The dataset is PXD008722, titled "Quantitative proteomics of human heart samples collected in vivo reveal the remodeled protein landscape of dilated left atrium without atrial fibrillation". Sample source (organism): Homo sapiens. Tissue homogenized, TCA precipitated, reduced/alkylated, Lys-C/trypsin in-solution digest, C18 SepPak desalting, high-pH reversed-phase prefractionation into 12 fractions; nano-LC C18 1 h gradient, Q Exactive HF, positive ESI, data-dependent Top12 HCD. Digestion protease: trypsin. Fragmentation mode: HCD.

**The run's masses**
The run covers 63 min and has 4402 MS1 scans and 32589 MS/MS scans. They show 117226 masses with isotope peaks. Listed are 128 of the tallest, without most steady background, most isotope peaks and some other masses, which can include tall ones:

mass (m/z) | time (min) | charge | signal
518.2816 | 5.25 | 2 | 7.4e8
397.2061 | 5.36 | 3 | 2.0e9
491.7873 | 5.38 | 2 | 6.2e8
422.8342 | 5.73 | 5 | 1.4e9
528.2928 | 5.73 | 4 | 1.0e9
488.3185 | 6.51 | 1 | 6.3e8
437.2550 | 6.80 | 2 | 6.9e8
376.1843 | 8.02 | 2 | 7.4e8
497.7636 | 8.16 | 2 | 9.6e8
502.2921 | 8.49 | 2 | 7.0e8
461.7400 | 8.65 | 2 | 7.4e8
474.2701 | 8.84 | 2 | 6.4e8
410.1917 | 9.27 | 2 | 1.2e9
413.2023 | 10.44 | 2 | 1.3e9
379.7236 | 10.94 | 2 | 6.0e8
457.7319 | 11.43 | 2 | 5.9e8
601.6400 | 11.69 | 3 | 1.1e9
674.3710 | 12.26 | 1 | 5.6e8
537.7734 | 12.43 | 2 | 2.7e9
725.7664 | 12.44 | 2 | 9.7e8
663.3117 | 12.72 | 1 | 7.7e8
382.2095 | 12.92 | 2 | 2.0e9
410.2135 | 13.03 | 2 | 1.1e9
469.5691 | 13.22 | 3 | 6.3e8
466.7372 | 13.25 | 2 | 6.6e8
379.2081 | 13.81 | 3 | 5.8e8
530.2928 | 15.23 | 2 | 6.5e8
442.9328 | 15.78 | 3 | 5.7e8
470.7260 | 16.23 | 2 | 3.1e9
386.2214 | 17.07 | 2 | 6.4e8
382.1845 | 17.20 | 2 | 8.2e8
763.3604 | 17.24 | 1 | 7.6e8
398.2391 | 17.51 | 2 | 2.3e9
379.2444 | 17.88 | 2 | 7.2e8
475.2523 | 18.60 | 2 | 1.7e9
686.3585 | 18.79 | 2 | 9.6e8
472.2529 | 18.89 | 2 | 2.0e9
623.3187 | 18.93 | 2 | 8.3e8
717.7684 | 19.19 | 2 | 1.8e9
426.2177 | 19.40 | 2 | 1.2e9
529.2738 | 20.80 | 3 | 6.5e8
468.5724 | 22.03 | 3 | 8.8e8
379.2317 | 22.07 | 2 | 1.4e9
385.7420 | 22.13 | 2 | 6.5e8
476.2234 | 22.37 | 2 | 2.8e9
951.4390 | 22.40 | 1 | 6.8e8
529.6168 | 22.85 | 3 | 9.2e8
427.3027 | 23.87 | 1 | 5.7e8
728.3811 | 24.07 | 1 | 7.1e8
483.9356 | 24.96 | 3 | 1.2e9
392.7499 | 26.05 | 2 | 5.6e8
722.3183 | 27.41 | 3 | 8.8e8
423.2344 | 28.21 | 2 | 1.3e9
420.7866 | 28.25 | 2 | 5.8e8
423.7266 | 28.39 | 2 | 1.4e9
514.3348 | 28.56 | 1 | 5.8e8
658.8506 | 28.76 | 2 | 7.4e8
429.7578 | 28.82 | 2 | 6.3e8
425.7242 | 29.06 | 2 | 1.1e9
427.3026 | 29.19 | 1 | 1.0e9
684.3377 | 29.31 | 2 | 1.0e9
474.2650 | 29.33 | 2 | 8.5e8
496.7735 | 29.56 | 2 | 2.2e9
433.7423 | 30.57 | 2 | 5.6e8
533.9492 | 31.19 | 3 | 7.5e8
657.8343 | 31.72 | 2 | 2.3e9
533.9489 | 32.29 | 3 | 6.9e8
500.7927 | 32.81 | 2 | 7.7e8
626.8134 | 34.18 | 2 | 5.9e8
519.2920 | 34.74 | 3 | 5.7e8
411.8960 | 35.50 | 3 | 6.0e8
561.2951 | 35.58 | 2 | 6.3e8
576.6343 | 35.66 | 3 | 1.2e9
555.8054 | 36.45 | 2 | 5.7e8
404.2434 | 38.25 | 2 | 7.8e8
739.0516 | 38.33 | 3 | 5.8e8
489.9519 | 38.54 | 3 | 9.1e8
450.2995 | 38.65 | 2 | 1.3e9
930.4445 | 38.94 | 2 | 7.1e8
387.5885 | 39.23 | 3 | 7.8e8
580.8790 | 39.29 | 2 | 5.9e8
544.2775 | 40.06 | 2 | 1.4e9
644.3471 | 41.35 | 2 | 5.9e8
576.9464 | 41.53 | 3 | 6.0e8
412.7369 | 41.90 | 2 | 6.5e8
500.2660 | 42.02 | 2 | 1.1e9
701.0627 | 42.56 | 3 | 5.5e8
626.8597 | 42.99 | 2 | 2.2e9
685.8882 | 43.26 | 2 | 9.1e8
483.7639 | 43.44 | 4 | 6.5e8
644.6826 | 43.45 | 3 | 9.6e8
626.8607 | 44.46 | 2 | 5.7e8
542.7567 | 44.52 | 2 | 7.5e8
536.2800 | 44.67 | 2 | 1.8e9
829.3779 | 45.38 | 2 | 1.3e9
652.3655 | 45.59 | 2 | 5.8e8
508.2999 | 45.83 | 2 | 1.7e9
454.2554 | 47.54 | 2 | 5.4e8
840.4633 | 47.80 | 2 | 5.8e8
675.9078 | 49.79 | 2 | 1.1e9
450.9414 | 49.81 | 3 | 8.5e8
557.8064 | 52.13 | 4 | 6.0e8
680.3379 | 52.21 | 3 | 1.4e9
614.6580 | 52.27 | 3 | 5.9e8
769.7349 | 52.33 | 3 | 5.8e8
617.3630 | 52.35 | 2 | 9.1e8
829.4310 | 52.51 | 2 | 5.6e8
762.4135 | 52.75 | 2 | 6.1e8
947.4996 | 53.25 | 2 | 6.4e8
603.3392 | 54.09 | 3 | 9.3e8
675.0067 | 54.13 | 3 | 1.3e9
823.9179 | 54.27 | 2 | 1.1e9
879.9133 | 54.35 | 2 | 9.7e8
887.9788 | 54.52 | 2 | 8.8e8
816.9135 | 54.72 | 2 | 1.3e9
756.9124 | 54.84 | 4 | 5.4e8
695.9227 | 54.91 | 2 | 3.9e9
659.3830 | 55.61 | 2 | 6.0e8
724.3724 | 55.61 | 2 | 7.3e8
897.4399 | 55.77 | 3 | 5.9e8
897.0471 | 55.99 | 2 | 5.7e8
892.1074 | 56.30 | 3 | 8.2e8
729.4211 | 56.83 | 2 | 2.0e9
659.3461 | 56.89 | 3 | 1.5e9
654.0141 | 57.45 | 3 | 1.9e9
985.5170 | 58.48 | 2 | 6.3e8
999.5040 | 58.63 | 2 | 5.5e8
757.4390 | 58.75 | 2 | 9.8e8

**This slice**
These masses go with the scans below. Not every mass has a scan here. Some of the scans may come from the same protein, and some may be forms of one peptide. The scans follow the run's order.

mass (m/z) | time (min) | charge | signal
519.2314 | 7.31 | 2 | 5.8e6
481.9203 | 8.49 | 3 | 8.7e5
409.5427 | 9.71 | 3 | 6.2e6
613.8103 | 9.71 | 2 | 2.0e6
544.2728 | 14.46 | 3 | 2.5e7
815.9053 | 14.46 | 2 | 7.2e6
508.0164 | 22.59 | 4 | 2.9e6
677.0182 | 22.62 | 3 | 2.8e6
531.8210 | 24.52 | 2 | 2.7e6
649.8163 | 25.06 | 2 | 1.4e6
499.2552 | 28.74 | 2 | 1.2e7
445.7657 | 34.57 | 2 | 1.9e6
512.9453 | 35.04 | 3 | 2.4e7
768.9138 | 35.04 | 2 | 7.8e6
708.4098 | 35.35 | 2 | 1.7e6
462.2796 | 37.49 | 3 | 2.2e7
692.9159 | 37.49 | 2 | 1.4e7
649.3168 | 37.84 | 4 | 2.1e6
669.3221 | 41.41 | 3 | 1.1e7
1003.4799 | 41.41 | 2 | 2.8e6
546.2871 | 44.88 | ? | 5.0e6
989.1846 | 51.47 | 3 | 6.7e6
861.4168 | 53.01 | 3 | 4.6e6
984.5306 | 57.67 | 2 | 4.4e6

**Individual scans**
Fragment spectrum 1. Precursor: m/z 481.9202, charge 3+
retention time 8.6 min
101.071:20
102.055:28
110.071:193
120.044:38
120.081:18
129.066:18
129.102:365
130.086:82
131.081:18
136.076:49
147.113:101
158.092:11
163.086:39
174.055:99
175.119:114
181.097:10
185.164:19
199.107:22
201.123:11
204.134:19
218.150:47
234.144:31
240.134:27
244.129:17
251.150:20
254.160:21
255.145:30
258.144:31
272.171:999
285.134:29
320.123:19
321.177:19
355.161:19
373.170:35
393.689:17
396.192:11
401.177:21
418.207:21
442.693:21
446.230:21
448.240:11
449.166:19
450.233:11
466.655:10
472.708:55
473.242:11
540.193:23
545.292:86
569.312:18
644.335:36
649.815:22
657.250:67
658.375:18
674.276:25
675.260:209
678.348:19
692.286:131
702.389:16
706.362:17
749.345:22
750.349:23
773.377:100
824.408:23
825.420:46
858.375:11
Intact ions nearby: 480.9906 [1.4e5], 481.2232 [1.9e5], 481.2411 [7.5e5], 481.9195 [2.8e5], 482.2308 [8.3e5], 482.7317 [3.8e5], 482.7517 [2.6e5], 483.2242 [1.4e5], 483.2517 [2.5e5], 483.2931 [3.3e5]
Fragment annotation: [(129.10, "y1-H2O"), (147.11, "y1"), (545.29, "y5"), (130.09, "y1-NH3"), (218.15, "y2"), (102.06, "immonium E"), (240.13, "b2-NH3"), (649.82, "y13-NH3++"), (101.07, "immonium Q"), (321.18, "y6-NH3++"), (120.08, "b2-H2O++"), (658.38, "y6"), (393.69, "b8++"), (450.23, "b9++"), (448.24, "y4"), (201.12, "y2-NH3")]
Best hit: KQGDGGKDLPTEAK, probability 90%
From: Vacuolar protein sorting-associated protein 33A (VPS33A, Q96AX1)

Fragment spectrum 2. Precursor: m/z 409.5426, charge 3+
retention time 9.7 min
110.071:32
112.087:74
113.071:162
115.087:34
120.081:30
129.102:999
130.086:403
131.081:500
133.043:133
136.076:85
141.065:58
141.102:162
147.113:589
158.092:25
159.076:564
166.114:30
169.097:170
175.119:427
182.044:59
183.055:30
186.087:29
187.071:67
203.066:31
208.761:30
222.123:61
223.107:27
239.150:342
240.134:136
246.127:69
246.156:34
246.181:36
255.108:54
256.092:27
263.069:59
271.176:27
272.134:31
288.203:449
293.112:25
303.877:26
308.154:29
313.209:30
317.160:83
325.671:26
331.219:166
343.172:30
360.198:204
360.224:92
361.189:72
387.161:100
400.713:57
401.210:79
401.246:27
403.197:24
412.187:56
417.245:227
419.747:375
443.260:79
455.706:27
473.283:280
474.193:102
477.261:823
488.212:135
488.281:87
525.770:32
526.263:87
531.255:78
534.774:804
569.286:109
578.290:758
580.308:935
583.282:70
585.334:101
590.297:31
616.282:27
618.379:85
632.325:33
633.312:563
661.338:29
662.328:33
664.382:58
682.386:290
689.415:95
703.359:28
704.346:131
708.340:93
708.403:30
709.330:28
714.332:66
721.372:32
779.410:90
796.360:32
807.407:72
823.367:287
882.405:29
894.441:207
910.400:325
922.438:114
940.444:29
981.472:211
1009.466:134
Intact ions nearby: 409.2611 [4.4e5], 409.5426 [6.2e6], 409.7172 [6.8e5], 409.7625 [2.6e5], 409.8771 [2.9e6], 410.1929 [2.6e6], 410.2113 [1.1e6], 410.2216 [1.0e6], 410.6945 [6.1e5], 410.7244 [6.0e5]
Fragment annotation: [(129.10, "y1-H2O"), (477.26, "y10++"), (534.77, "y11++"), (578.29, "y12++"), (147.11, "y1"), (159.08, "b2"), (131.08, "a2"), (130.09, "y1-NH3"), (419.75, "y9++"), (682.39, "y8"), (569.29, "y12-H2O++"), (474.19, "int(SN[+0.9840]DR)"), (585.33, "y7"), (387.16, "int(N[+0.9840]DR)"), (360.22, "y4"), (488.28, "y6"), (526.26, "y11-NH3++"), (112.09, "immonium R-NH3"), (141.07, "b2-H2O"), (246.18, "y2"), (796.36, "b8"), (525.77, "y11-H2O++"), (186.09, "int(GAG)"), (256.09, "b3-H2O")]
Best hit: ASN[+0.9840]DRPPGAGGVK, probability 99%
From: Adenylosuccinate synthetase isozyme 1 (ADSS1, Q8N142)

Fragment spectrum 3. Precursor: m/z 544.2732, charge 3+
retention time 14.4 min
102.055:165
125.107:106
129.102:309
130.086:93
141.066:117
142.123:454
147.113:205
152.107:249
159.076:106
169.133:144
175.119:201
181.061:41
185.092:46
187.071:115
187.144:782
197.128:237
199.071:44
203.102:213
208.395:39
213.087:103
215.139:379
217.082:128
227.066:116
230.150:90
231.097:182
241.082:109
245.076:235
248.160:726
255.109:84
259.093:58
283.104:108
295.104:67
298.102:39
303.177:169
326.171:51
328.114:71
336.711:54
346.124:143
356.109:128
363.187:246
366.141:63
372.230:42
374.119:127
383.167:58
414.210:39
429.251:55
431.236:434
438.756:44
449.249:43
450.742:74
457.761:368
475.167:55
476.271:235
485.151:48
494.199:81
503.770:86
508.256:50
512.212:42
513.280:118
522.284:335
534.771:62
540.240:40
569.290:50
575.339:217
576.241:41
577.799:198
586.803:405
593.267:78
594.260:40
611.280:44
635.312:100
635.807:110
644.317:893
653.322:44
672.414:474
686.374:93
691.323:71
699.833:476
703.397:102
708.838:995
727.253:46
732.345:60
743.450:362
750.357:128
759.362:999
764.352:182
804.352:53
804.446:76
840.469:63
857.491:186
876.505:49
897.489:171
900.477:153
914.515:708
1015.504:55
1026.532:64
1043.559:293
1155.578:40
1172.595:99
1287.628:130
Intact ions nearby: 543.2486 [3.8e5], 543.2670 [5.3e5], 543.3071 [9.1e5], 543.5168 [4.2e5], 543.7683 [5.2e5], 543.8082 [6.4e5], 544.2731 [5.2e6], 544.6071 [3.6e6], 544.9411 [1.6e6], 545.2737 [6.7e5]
Fragment annotation: [(759.36, "y13++"), (708.84, "y12++"), (644.32, "y11++"), (187.14, "a2"), (914.52, "y8"), (699.83, "y12-H2O++"), (672.41, "y5"), (431.24, "y3"), (586.80, "y10++"), (215.14, "b2"), (457.76, "y8++"), (743.45, "y6"), (522.28, "y9++"), (1043.56, "y9"), (197.13, "b2-H2O"), (245.08, "int(ED)"), (203.10, "int(TE-CO)"), (175.12, "y1"), (577.80, "y10-H2O++"), (857.49, "y7"), (231.10, "int(TE)"), (897.49, "y8-NH3"), (303.18, "y2"), (102.06, "immonium E"), (346.12, "int(TED)"), (1287.63, "y11"), (217.08, "int(ED-CO)"), (356.11, "int(EDE-H2O)"), (750.36, "y13-H2O++"), (374.12, "int(EDE)"), (513.28, "y9-H2O++"), (227.07, "int(ED-H2O)"), (187.07, "int(EG)"), (635.81, "y11-NH3++"), (241.08, "int(EE-H2O)"), (159.08, "int(EG-CO)"), (213.09, "int(TE-H2O)"), (635.31, "y11-H2O++"), (1172.60, "y10"), (328.11, "int(TED-H2O)"), (1026.53, "y9-NH3"), (840.47, "y7-NH3"), (259.09, "int(EE)"), (429.25, "y7++"), (475.17, "int(TEDE)"), (336.71, "y5++"), (326.17, "b3-H2O"), (449.25, "y8-NH3++"), (372.23, "y6++"), (1155.58, "y10-NH3"), (414.21, "y3-NH3")]
Best hit: LTEDEEGNAKLQQR, probability 99%
From: Pyruvate dehydrogenase protein X component, mitochondrial (PDHX, O00330)

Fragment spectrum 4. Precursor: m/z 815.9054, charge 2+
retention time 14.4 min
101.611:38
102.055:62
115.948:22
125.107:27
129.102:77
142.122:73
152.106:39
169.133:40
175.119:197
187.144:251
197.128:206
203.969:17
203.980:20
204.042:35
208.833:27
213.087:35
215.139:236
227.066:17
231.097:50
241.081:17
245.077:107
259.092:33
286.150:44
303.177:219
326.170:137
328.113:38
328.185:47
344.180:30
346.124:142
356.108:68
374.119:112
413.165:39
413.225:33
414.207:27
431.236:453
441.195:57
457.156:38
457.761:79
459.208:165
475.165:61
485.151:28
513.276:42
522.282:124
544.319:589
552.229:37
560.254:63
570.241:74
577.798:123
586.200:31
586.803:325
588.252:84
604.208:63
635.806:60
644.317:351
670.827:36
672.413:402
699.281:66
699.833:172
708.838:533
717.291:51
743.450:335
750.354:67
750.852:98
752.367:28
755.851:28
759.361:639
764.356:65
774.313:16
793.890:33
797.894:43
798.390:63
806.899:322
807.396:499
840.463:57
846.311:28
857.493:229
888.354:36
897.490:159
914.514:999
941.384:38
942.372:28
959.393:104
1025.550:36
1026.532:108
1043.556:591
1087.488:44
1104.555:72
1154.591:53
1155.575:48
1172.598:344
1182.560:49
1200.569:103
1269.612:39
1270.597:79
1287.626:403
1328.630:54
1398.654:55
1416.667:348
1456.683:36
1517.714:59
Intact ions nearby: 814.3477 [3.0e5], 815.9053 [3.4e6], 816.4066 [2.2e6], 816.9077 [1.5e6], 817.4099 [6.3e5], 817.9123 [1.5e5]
The same neutral mass as scan 3, in a different charge state and at about the same time. The peaks in common include scan 3's y9, y9++, y10, y10++, y11, y11++, y12++ and y13++.
Fragment annotation: [(914.51, "y8"), (759.36, "y13++"), (1043.56, "y9"), (544.32, "y4"), (708.84, "y12++"), (807.40, "precursor-NH3++"), (431.24, "y3"), (1287.63, "y11"), (672.41, "y5"), (644.32, "y11++"), (1416.67, "y12"), (1172.60, "y10"), (743.45, "y6"), (586.80, "y10++"), (806.90, "precursor-H2O++"), (187.14, "a2"), (215.14, "b2"), (857.49, "y7"), (303.18, "y2"), (197.13, "b2-H2O"), (175.12, "y1"), (699.83, "y12-H2O++"), (459.21, "b4"), (897.49, "y8-NH3"), (346.12, "int(TED)"), (326.17, "b3-H2O"), (522.28, "y9++"), (577.80, "y10-H2O++"), (374.12, "int(EDE)"), (1026.53, "y9-NH3"), (245.08, "int(ED)"), (959.39, "b9"), (1200.57, "b11"), (750.85, "y13-NH3++"), (588.25, "b5"), (457.76, "y8++"), (1270.60, "y11-NH3"), (570.24, "b5-H2O"), (356.11, "int(EDE-H2O)"), (750.35, "y13-H2O++"), (699.28, "b6-H2O"), (560.25, "a5"), (102.06, "immonium E"), (475.17, "int(TEDE)"), (635.81, "y11-NH3++"), (1517.71, "y13"), (840.46, "y7-NH3"), (441.20, "b4-H2O"), (1398.65, "y12-H2O"), (1328.63, "b12"), (1154.59, "y10-H2O"), (717.29, "b6"), (231.10, "int(TE)"), (1182.56, "b11-H2O"), (1155.58, "y10-NH3"), (286.15, "y2-NH3"), (1087.49, "b10"), (513.28, "y9-H2O++"), (1269.61, "y11-H2O"), (328.11, "int(TED-H2O)"), (941.38, "b9-H2O"), (888.35, "b8"), (1025.55, "y9-H2O"), (1456.68, "b13"), (213.09, "int(TE-H2O)"), (413.23, "y3-H2O"), (259.09, "int(EE)"), (344.18, "b3"), (942.37, "b9-NH3"), (414.21, "y3-NH3"), (241.08, "int(EE-H2O)"), (227.07, "int(ED-H2O)"), (774.31, "b7")]
Best hit: LTEDEEGNAKLQQR, probability 99%
From: Pyruvate dehydrogenase protein X component, mitochondrial (PDHX, O00330)

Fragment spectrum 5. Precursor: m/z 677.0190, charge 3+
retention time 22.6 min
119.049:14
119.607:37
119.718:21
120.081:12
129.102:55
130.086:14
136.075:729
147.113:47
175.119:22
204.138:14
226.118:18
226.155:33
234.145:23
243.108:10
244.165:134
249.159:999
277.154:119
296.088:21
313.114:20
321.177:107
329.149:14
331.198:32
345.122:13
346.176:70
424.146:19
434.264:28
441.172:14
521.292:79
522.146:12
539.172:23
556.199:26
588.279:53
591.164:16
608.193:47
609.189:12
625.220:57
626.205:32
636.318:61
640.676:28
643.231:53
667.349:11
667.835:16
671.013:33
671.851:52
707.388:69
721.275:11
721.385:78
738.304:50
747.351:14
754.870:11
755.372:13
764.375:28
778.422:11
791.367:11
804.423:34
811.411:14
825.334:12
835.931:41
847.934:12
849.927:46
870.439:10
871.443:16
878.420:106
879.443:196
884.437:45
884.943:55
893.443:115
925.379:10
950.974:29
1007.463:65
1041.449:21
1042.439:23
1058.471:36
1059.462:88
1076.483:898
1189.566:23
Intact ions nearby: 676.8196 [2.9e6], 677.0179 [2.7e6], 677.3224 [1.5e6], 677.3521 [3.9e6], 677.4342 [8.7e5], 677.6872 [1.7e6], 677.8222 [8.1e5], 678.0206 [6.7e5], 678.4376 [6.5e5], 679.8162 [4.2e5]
Fragment annotation: [(244.17, "y2"), (893.44, "b16++"), (721.39, "b13++"), (884.94, "b16-H2O++ iso1"), (129.10, "y1-H2O"), (588.28, "y5"), (671.85, "b12++"), (147.11, "y1"), (849.93, "b15++"), (884.44, "b16-H2O++"), (671.01, "precursor-H2O+++"), (226.16, "y2-H2O"), (331.20, "y3"), (226.12, "b3-H2O"), (811.41, "y14-NH3++"), (130.09, "y1-NH3"), (755.37, "y13-NH3++ iso1"), (120.08, "immonium F"), (754.87, "y13-NH3++")]
Best hit: GSVFLRNPSRNNVPC[+57.0215]SPK, probability 90%
From: Complement C4-A (C4A, P0C0L4) (or a close relative)

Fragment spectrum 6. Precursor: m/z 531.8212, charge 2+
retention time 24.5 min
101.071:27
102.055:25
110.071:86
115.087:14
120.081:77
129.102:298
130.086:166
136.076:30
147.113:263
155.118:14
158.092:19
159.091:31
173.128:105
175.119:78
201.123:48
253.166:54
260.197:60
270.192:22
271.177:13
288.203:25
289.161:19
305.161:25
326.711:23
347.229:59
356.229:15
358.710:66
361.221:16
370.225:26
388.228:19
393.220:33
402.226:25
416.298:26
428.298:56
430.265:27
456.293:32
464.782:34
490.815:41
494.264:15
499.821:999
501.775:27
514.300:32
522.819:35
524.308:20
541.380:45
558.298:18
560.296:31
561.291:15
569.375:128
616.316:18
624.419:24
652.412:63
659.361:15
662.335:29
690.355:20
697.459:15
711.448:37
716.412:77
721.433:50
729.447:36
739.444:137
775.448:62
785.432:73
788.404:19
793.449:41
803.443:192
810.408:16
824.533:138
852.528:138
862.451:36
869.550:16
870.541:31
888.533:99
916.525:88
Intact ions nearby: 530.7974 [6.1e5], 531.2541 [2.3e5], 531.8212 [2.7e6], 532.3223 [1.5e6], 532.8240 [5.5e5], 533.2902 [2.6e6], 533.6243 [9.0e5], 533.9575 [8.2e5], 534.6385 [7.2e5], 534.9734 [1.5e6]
Fragment annotation: [(499.82, "precursor-CH4SO++"), (129.10, "y1-H2O"), (147.11, "y1"), (803.44, "b7"), (130.09, "y1-NH3"), (852.53, "b8-CH4SO"), (739.44, "b7-CH4SO"), (569.38, "b5"), (888.53, "a8"), (916.53, "b8"), (716.41, "b6"), (785.43, "b7-H2O"), (358.71, "b6++"), (652.41, "b6-CH4SO"), (775.45, "a7"), (260.20, "y2"), (347.23, "y3"), (428.30, "a4"), (253.17, "b2-NH3"), (541.38, "a5"), (793.45, "y7"), (729.45, "y7-CH4SO"), (522.82, "precursor-H2O++"), (393.22, "b7-H2O++"), (456.29, "b4"), (430.27, "y4-CH4SO"), (402.23, "b7++"), (270.19, "b2"), (494.26, "y4")]
Best hit: LRSVLM[+15.9949]SLK, probability 99%
From: Clathrin light chain B (CLTB, P09497)

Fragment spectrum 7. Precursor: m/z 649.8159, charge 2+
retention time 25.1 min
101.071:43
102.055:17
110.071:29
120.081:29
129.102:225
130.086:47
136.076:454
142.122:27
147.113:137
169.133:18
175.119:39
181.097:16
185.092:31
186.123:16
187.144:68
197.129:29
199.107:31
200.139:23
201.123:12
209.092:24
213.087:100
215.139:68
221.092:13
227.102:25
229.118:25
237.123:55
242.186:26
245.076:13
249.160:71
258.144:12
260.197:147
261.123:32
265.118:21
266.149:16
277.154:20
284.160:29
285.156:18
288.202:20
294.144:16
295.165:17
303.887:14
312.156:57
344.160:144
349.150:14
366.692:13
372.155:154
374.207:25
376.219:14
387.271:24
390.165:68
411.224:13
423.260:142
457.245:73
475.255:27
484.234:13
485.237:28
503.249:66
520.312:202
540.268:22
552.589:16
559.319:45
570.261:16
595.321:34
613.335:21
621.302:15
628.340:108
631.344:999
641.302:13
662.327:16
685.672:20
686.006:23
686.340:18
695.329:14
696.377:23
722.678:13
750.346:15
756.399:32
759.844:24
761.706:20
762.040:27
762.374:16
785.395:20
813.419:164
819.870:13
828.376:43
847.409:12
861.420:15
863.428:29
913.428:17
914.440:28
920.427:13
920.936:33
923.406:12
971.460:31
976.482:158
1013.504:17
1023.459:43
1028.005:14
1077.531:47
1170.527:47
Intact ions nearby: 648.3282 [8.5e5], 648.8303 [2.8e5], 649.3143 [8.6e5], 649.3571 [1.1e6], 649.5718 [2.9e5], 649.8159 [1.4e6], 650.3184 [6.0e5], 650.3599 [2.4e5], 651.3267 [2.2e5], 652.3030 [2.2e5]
Fragment annotation: [(129.10, "y1-H2O"), (147.11, "y1"), (130.09, "y1-NH3"), (1170.53, "y9"), (1023.46, "y8"), (101.07, "immonium Q"), (120.08, "immonium F"), (863.43, "y7"), (102.06, "immonium E"), (621.30, "y5"), (750.35, "y6"), (376.22, "y3"), (641.30, "precursor-NH3++"), (923.41, "b7"), (258.14, "y2-NH3")]
Best hit: KFC[+57.0215]LENMTQK, probability 90%
From: Dystonin (DST, Q03001)

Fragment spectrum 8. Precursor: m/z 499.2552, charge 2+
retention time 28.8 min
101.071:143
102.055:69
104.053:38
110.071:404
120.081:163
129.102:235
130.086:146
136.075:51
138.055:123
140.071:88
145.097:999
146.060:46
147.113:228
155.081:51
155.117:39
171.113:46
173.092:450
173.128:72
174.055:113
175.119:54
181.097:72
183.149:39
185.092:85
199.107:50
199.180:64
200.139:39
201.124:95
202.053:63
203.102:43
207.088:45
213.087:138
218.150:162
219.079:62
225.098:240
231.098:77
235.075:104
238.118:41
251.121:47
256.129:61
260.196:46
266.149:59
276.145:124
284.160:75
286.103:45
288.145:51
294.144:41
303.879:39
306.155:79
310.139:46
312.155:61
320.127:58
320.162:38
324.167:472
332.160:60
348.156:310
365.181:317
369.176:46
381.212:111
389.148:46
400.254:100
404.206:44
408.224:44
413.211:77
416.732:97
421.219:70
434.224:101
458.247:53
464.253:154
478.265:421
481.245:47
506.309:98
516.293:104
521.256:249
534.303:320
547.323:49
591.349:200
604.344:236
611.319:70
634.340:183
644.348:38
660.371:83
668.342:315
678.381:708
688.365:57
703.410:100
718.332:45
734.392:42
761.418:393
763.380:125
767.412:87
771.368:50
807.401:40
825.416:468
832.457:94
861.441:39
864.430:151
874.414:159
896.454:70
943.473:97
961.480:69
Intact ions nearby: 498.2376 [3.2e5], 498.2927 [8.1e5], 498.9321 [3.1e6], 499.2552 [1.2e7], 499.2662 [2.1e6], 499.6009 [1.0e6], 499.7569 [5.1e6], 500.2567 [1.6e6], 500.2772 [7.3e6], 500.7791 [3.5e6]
Fragment annotation: [(668.34, "y6"), (604.34, "y6-CH4SO"), (129.10, "y1-H2O"), (147.11, "y1"), (120.08, "immonium F"), (464.25, "y4"), (130.09, "y1-NH3"), (213.09, "b2-H2O"), (703.41, "y7-CH4SO"), (400.25, "y4-CH4SO"), (767.41, "y7"), (231.10, "b2"), (611.32, "y5"), (102.06, "a1"), (312.16, "b3-H2O"), (547.32, "y5-CH4SO"), (260.20, "y2"), (369.18, "b4-H2O"), (203.10, "a2"), (104.05, "immonium M")]
Best hit: ETVGFGM[+15.9949]LK, probability 90%
From: Ragulator complex protein LAMTOR2 (LAMTOR2, Q9Y2Q5)
Further peaks fit a co-eluting peptide: HSVPLPTELSSEAK, 3+, precursor 498.93. Ions: y2 218.15, b2 225.10, b3 324.17, b4 421.22, y4 434.22, y5 521.26, b5 534.30, y6 634.34, y7 763.38, b8 861.44, y8 864.43, y9 961.48

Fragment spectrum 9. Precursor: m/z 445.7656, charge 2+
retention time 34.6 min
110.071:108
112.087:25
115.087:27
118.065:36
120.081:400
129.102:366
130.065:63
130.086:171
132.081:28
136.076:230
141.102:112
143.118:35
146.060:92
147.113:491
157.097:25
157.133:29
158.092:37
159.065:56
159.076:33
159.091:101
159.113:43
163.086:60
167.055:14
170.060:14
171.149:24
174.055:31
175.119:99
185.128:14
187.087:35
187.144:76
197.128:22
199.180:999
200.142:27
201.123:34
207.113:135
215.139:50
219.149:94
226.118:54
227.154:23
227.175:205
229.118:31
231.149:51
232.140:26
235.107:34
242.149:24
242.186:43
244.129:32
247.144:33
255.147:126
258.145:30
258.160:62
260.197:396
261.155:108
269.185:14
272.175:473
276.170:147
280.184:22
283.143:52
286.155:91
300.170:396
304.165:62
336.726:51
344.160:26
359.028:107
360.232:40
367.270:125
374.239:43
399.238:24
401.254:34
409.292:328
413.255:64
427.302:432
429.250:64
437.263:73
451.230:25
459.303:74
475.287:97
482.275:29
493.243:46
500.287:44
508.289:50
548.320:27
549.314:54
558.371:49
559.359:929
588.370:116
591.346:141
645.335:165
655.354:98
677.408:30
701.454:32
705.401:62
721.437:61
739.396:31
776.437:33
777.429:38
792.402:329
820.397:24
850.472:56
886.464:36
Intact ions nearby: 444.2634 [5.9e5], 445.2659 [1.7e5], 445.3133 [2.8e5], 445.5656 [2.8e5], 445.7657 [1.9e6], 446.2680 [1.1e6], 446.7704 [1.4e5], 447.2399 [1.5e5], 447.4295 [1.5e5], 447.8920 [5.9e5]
Fragment annotation: no ion series assigned
Best hit: none found

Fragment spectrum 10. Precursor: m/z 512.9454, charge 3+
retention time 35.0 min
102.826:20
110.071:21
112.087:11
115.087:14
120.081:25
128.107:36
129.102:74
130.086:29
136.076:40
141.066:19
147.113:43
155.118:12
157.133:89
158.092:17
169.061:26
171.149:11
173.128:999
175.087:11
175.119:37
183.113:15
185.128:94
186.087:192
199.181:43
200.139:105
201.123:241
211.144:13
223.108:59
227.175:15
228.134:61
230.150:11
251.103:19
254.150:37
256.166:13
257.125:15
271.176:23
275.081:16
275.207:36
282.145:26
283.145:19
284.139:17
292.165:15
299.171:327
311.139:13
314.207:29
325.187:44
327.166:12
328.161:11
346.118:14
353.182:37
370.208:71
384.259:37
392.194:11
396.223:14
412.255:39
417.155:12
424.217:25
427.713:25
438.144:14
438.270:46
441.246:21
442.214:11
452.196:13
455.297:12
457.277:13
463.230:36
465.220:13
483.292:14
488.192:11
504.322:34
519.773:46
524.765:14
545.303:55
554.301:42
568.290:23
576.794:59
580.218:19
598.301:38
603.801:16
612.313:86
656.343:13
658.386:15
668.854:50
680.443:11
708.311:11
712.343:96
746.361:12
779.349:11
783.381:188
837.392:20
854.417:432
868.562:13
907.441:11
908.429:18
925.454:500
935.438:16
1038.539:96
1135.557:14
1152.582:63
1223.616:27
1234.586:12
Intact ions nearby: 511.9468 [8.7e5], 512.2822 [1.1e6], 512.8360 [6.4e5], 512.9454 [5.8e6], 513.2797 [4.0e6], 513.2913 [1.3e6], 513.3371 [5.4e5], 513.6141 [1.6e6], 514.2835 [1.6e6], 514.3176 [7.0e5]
Fragment annotation: [(173.13, "a2"), (925.45, "y8"), (854.42, "y7"), (299.17, "int(IAN)"), (201.12, "b2"), (186.09, "int(AN)"), (783.38, "y6"), (200.14, "int(NL-CO)"), (1038.54, "y9"), (712.34, "y5"), (185.13, "int(IA)"), (157.13, "int(IA-CO)"), (612.31, "y11++"), (129.10, "y1-H2O"), (370.21, "int(ANLA)"), (1152.58, "y10"), (228.13, "int(NL)"), (576.79, "y10++"), (668.85, "y12++"), (438.27, "y3"), (519.77, "y9++"), (147.11, "y1"), (199.18, "int(LI-CO)"), (136.08, "immonium Y"), (412.26, "int(LIAN)"), (598.30, "y4"), (463.23, "y8++"), (275.21, "y2"), (130.09, "y1-NH3"), (314.21, "b3"), (1223.62, "y11"), (427.71, "y7++"), (837.39, "y7-NH3"), (908.43, "y8-NH3"), (158.09, "int(AN-CO)"), (603.80, "y11-NH3++"), (275.08, "int(NC[+57.0215])"), (257.13, "int(AAN)"), (292.17, "int(YK)"), (227.18, "int(LI)"), (183.11, "b2-H2O"), (438.14, "int(NC[+57.0215]Y)"), (346.12, "int(ANC[+57.0215])"), (1135.56, "y10-NH3"), (452.20, "int(C[+57.0215]YK)"), (256.17, "int(LAA)"), (417.16, "int(AANC[+57.0215])"), (392.19, "y6++"), (328.16, "int(AAAN)")]
Best hit: SLIANLAAANC[+57.0215]YKK, probability 99%
From: Adenosine kinase (ADK, P55263)

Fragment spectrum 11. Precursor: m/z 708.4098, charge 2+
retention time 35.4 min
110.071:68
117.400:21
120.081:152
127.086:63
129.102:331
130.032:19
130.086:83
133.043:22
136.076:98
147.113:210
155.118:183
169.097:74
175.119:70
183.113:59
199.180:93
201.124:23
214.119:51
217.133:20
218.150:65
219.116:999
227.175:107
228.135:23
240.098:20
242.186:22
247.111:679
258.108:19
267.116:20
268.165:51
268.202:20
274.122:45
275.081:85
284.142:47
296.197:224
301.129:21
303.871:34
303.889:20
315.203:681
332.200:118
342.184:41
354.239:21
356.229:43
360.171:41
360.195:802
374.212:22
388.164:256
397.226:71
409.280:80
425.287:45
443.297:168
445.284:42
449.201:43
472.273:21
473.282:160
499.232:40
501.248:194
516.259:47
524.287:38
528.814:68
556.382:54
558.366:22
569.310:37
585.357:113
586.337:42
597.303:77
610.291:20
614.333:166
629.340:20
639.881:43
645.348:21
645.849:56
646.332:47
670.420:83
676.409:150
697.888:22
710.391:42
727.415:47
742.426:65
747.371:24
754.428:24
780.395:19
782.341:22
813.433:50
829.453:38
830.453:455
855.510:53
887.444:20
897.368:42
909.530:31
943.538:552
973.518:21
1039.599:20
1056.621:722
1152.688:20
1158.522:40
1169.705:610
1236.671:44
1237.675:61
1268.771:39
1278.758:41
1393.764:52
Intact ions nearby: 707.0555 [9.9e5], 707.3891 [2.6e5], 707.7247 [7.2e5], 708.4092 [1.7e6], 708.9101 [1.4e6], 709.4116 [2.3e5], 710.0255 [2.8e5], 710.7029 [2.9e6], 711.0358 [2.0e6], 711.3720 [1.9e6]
Fragment annotation: [(219.12, "a2"), (360.20, "b3"), (1056.62, "y9"), (315.20, "y3"), (247.11, "b2"), (1169.71, "y10"), (943.54, "y8"), (830.45, "y7"), (129.10, "y1-H2O"), (388.16, "int(LC[+57.0215]N)"), (296.20, "b3-CH4SO"), (147.11, "y1"), (501.25, "int(LLC[+57.0215]N)"), (443.30, "y4"), (473.28, "b4"), (676.41, "precursor-CH4SO++"), (332.20, "a3"), (585.36, "y10++"), (227.18, "int(IL)"), (199.18, "int(IL-CO)"), (275.08, "int(C[+57.0215]N)"), (130.09, "y1-NH3"), (670.42, "y6"), (409.28, "b4-CH4SO"), (169.10, "int(PA)"), (528.81, "y9++"), (218.15, "y2"), (183.11, "b2-CH4SO"), (556.38, "y5"), (813.43, "y7-NH3"), (516.26, "int(C[+57.0215]NLK)"), (274.12, "int(LC[+57.0215])"), (425.29, "y4-H2O"), (356.23, "int(NLK)"), (445.28, "a4"), (342.18, "b3-H2O"), (1268.77, "y11"), (201.12, "y2-NH3"), (228.14, "int(NL)"), (133.04, "immonium C(cam)"), (242.19, "int(LK)"), (973.52, "b8"), (472.27, "y8++"), (1152.69, "y10-NH3"), (1039.60, "y9-NH3")]
Best hit: M[+15.9949]VILLC[+57.0215]NLKPAK, probability 99%
From: Aminoacyl tRNA synthase complex-interacting multifunctional protein 1 (AIMP1, Q12904)

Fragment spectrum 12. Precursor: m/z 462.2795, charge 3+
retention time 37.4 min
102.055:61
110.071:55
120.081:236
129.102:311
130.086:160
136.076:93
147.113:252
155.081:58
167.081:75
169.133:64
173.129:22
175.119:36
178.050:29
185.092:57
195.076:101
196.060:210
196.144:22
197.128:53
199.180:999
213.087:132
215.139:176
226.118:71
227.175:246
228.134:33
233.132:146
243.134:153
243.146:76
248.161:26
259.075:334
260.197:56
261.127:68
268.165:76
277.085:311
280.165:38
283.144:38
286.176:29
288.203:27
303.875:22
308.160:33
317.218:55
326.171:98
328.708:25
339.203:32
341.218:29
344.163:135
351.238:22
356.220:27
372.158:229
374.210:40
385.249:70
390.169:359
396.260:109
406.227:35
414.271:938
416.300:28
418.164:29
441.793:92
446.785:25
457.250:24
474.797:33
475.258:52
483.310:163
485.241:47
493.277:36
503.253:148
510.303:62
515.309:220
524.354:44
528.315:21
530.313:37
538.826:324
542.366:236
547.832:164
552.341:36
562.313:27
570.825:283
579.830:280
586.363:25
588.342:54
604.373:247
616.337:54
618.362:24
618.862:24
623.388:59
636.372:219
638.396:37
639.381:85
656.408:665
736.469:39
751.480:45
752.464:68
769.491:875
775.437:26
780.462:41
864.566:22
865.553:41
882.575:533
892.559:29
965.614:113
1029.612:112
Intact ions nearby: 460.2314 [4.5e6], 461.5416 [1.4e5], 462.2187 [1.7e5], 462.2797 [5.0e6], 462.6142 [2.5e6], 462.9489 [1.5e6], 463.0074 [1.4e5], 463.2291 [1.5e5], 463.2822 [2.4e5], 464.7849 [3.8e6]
Fragment annotation: [(199.18, "a2"), (414.27, "y4"), (769.49, "y7"), (656.41, "y6"), (882.58, "y8"), (390.17, "int(LEM[+15.9949])"), (259.08, "int(EM[+15.9949]-H2O)"), (129.10, "y1-H2O"), (277.09, "int(EM[+15.9949])"), (570.83, "y10-H2O++"), (579.83, "y10++"), (147.11, "y1"), (604.37, "y11-CH4SO++"), (227.18, "b2"), (542.37, "y5"), (372.16, "int(LEM[+15.9949]-H2O)"), (515.31, "y9++"), (636.37, "y11++"), (215.14, "int(LE-CO)"), (547.83, "y10-CH4SO++"), (483.31, "y9-CH4SO++"), (130.09, "y1-NH3"), (243.13, "int(LE)"), (503.25, "b4"), (233.13, "int(M[+15.9949]I-CO)"), (965.61, "y9-CH4SO"), (1029.61, "y9"), (396.26, "y4-H2O"), (441.79, "y8++"), (639.38, "y6-NH3"), (268.17, "int(PGL)"), (243.15, "int(NK)"), (385.25, "y7++"), (261.13, "int(M[+15.9949]I)"), (752.46, "y7-NH3"), (102.06, "immonium E"), (155.08, "int(PG)"), (260.20, "y2"), (317.22, "y3"), (616.34, "b5"), (588.34, "a5"), (475.26, "a4"), (485.24, "b4-H2O"), (865.55, "y8-NH3"), (374.21, "int(M[+15.9949]IL)"), (552.34, "b5-CH4SO"), (228.13, "int(LN)"), (341.22, "int(ILN)"), (356.22, "b3"), (328.71, "y6++")]
Best hit: LLEM[+15.9949]ILNKPGLK, probability 99%
From: Aldo-keto reductase family 1 member C2 (AKR1C2, P52895)

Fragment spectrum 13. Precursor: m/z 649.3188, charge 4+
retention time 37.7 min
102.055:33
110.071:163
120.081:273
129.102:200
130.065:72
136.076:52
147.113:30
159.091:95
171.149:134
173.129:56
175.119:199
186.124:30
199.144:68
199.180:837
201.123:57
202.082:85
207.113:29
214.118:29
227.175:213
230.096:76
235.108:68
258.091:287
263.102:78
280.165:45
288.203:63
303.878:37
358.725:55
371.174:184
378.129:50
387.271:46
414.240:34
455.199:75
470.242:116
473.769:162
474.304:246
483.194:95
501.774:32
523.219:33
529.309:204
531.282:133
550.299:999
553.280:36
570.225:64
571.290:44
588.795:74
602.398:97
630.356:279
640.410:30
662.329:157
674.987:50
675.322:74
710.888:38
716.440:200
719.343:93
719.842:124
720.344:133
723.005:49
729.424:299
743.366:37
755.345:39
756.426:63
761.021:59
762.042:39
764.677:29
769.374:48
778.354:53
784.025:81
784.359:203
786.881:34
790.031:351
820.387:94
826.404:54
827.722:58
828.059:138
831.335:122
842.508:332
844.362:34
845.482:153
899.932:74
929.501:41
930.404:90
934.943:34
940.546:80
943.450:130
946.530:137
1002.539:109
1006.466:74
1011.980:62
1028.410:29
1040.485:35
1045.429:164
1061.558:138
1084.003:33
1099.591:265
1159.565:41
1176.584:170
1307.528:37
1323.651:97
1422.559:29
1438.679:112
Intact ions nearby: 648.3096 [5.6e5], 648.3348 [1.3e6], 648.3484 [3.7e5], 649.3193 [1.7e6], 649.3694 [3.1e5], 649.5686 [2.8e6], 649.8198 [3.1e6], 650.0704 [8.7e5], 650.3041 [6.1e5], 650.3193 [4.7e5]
Fragment annotation: [(199.18, "a2"), (790.03, "y21+++"), (120.08, "immonium F"), (474.30, "y4"), (227.18, "b2"), (716.44, "y6"), (175.12, "y1"), (1176.58, "y10"), (110.07, "immonium H"), (473.77, "y8++"), (662.33, "y11++"), (845.48, "y7"), (1061.56, "y9"), (828.06, "y22+++ iso1"), (946.53, "y8"), (531.28, "y9++"), (720.34, "y12++ iso1"), (719.84, "y12++"), (1438.68, "y12"), (1323.65, "y11"), (602.40, "y5"), (202.08, "int(SN)"), (263.10, "int(DF)"), (588.80, "y10++"), (899.93, "y15++"), (675.32, "y17+++ iso1"), (235.11, "int(SF)"), (288.20, "y2"), (1011.98, "y17++"), (761.02, "y20+++"), (827.72, "y22+++"), (201.12, "int(IS)"), (173.13, "int(IS-CO)"), (358.73, "y6++"), (826.40, "y14++"), (378.13, "int(DFD)"), (674.99, "y17+++"), (723.01, "y19+++"), (769.37, "y13++"), (387.27, "y3"), (929.50, "y8-NH3"), (1159.57, "y10-NH3"), (1040.49, "y18++"), (414.24, "y7-H2O++"), (934.94, "y16-NH3++"), (102.06, "immonium E"), (1084.00, "y19++"), (186.12, "int(NV-CO)"), (214.12, "int(NV)"), (207.11, "int(SF-CO)")]
Best hit: IISNSGHSFNVDFDDTENKSVLR, probability 99%
From: Carbonic anhydrase 13 (CA13, Q8N1Q1)
Further peaks fit a co-eluting peptide: VVPC[+57.0215]LVTPVTGR, 2+, precursor 649.37. Ions: b2 199.14, y5 529.31, y6 630.36, y7 729.42, y8 842.51, y9 1002.54, y10 1099.59

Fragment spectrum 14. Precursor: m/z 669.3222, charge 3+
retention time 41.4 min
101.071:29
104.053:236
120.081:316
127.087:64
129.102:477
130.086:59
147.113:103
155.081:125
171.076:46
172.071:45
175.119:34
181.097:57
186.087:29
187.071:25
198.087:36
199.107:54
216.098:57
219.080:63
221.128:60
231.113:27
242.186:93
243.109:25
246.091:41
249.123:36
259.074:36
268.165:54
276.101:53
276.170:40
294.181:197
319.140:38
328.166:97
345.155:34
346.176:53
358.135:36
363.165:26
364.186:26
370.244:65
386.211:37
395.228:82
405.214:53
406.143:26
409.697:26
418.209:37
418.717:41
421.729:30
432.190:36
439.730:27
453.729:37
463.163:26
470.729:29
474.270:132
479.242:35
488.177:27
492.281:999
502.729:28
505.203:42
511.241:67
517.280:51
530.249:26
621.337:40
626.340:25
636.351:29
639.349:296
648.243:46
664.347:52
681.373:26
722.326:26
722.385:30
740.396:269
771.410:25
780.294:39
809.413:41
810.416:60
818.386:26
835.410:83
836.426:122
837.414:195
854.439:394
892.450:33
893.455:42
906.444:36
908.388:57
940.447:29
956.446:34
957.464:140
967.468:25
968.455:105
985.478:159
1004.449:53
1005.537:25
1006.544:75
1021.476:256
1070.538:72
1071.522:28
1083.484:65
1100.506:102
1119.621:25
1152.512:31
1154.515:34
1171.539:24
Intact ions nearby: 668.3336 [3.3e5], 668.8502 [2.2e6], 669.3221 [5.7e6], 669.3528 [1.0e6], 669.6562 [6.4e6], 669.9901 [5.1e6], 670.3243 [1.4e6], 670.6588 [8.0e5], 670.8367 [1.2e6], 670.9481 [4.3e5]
Fragment annotation: [(492.28, "y4"), (129.10, "y1-H2O"), (854.44, "y7"), (120.08, "immonium F"), (639.35, "y5"), (740.40, "y6"), (1021.48, "b9"), (104.05, "immonium M"), (294.18, "y2"), (837.41, "y7-NH3"), (985.48, "y8"), (474.27, "y4-H2O"), (836.43, "y7-H2O"), (968.46, "y8-NH3"), (147.11, "y1"), (1100.51, "y9"), (328.17, "int(TFP-H2O)"), (242.19, "b2"), (835.41, "b7"), (395.23, "y3"), (511.24, "b9++"), (370.24, "b3"), (1083.48, "y9-NH3"), (221.13, "int(TF-CO)"), (130.09, "y1-NH3"), (181.10, "int(PT-H2O)"), (216.10, "int(NT)"), (199.11, "int(PT)"), (276.10, "int(QM[+15.9949])"), (1004.45, "b9-NH3"), (346.18, "int(TFP)"), (664.35, "b5"), (517.28, "b4"), (172.07, "int(GN)"), (246.09, "int(MN)"), (418.72, "y7-H2O++"), (621.34, "y5-H2O"), (276.17, "y2-H2O"), (319.14, "int(FGN)"), (418.21, "b7++"), (453.73, "b8++"), (249.12, "int(TF)"), (198.09, "int(NT-H2O)"), (906.44, "b8"), (358.14, "int(GNAD)"), (345.16, "int(NTF-H2O)"), (1154.52, "y10-NH3"), (1152.51, "b10"), (722.39, "y6-H2O"), (636.35, "a5"), (186.09, "int(NA)"), (101.07, "immonium Q"), (502.73, "b9-NH3++"), (231.11, "int(TF-H2O)"), (818.39, "b7-NH3"), (409.70, "b7-NH3++"), (363.17, "int(NTF)"), (967.47, "y8-H2O"), (187.07, "int(AD)"), (771.41, "b7-CH4SO"), (243.11, "int(GNA)"), (1171.54, "y10")]
Best hit: LKQM[+15.9949]FGNADMNTFPTFK, probability 99%
From: ATP synthase peripheral stalk subunit F6, mitochondrial (ATP5PF, P18859)

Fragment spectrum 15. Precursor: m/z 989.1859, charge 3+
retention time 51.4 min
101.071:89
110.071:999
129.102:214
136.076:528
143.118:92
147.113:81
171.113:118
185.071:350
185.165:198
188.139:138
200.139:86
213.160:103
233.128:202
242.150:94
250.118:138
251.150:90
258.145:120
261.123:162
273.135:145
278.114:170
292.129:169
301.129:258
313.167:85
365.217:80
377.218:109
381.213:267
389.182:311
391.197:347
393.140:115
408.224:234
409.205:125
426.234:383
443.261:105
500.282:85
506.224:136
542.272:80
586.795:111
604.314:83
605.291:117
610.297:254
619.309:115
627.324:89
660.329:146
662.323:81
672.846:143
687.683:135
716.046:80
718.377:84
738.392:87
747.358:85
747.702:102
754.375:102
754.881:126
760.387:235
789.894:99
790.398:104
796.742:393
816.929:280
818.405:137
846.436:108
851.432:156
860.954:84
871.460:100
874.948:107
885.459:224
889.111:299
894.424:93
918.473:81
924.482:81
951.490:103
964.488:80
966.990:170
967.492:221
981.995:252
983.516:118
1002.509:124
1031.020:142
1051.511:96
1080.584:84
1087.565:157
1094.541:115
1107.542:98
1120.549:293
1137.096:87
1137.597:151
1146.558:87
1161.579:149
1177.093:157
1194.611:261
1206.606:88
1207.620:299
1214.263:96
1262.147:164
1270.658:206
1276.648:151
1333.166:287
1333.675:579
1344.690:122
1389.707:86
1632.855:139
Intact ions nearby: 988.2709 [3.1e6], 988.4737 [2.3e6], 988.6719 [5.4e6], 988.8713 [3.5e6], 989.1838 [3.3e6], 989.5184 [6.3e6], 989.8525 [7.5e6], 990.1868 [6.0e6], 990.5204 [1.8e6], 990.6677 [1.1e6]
Fragment annotation: no ion series assigned
Best hit: no reliable match

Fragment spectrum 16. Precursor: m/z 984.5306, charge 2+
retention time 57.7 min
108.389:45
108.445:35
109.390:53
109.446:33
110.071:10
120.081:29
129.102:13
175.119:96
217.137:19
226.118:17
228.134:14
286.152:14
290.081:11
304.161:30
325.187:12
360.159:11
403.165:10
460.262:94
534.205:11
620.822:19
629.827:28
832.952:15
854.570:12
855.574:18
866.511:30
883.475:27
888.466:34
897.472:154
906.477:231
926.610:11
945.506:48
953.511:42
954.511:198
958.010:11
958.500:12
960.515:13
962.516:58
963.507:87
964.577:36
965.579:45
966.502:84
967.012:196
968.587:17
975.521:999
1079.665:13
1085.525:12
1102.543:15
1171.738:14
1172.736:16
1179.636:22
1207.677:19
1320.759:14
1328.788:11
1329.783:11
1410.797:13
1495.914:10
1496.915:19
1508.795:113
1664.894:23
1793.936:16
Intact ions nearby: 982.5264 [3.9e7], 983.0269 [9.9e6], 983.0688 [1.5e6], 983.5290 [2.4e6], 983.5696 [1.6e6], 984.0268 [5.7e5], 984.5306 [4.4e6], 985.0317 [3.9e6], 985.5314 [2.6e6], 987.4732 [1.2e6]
Fragment annotation: [(975.52, "precursor-H2O++"), (897.47, "b14++"), (1508.80, "b12"), (175.12, "y1"), (460.26, "y3"), (888.47, "b14-H2O++"), (304.16, "y2"), (866.51, "b6"), (629.83, "y10++"), (1664.89, "b13"), (1179.64, "b9"), (620.82, "y10-H2O++"), (1793.94, "b14"), (1102.54, "y9"), (832.95, "b13++"), (286.15, "y2-H2O"), (1085.53, "y9-NH3")]
Best hit: [+210.1984]-GNAQERPSETIDRER, probability 35%
From: Nucleolar protein 3 (NOL3, O60936), if the peptide is right

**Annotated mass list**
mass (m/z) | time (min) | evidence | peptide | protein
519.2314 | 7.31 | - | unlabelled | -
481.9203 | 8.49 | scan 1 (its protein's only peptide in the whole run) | KQGDGGKDLPTEAK | VPS33A (rests on one peptide)
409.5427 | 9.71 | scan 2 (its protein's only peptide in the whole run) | ASN[+0.9840]DRPPGAGGVK | ADSS1 (rests on one peptide)
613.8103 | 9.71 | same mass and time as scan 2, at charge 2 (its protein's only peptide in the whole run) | ASN[+0.9840]DRPPGAGGVK | ADSS1 (rests on one peptide)
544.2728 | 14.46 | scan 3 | LTEDEEGNAKLQQR | PDHX
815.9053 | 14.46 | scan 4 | LTEDEEGNAKLQQR | PDHX
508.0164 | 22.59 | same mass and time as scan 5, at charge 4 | GSVFLRNPSRNNVPC[+57.0215]SPK | C4A (or a close relative)
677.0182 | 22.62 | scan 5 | GSVFLRNPSRNNVPC[+57.0215]SPK | C4A (or a close relative)
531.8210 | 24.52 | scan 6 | LRSVLM[+15.9949]SLK | CLTB
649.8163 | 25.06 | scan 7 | KFC[+57.0215]LENMTQK | DST
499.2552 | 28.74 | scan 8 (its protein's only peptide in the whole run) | ETVGFGM[+15.9949]LK | LAMTOR2 (rests on one peptide)
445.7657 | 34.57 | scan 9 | unlabelled | -
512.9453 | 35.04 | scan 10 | SLIANLAAANC[+57.0215]YKK | ADK
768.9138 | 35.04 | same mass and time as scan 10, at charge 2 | SLIANLAAANC[+57.0215]YKK | ADK
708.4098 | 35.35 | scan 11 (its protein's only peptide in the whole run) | M[+15.9949]VILLC[+57.0215]NLKPAK | AIMP1 (rests on one peptide)
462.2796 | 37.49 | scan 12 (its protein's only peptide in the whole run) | LLEM[+15.9949]ILNKPGLK | AKR1C2 (rests on one peptide)
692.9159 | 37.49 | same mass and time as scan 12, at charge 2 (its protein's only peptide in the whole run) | LLEM[+15.9949]ILNKPGLK | AKR1C2 (rests on one peptide)
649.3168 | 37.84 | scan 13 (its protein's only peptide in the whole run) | IISNSGHSFNVDFDDTENKSVLR | CA13 (rests on one peptide)
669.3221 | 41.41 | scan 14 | LKQM[+15.9949]FGNADMNTFPTFK | ATP5PF
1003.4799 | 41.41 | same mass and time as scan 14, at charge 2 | LKQM[+15.9949]FGNADMNTFPTFK | ATP5PF
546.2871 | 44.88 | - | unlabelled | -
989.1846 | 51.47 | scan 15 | unlabelled | -
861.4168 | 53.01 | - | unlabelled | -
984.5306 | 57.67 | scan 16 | [+210.1984]-GNAQERPSETIDRER (only a guess) | NOL3, if the peptide is right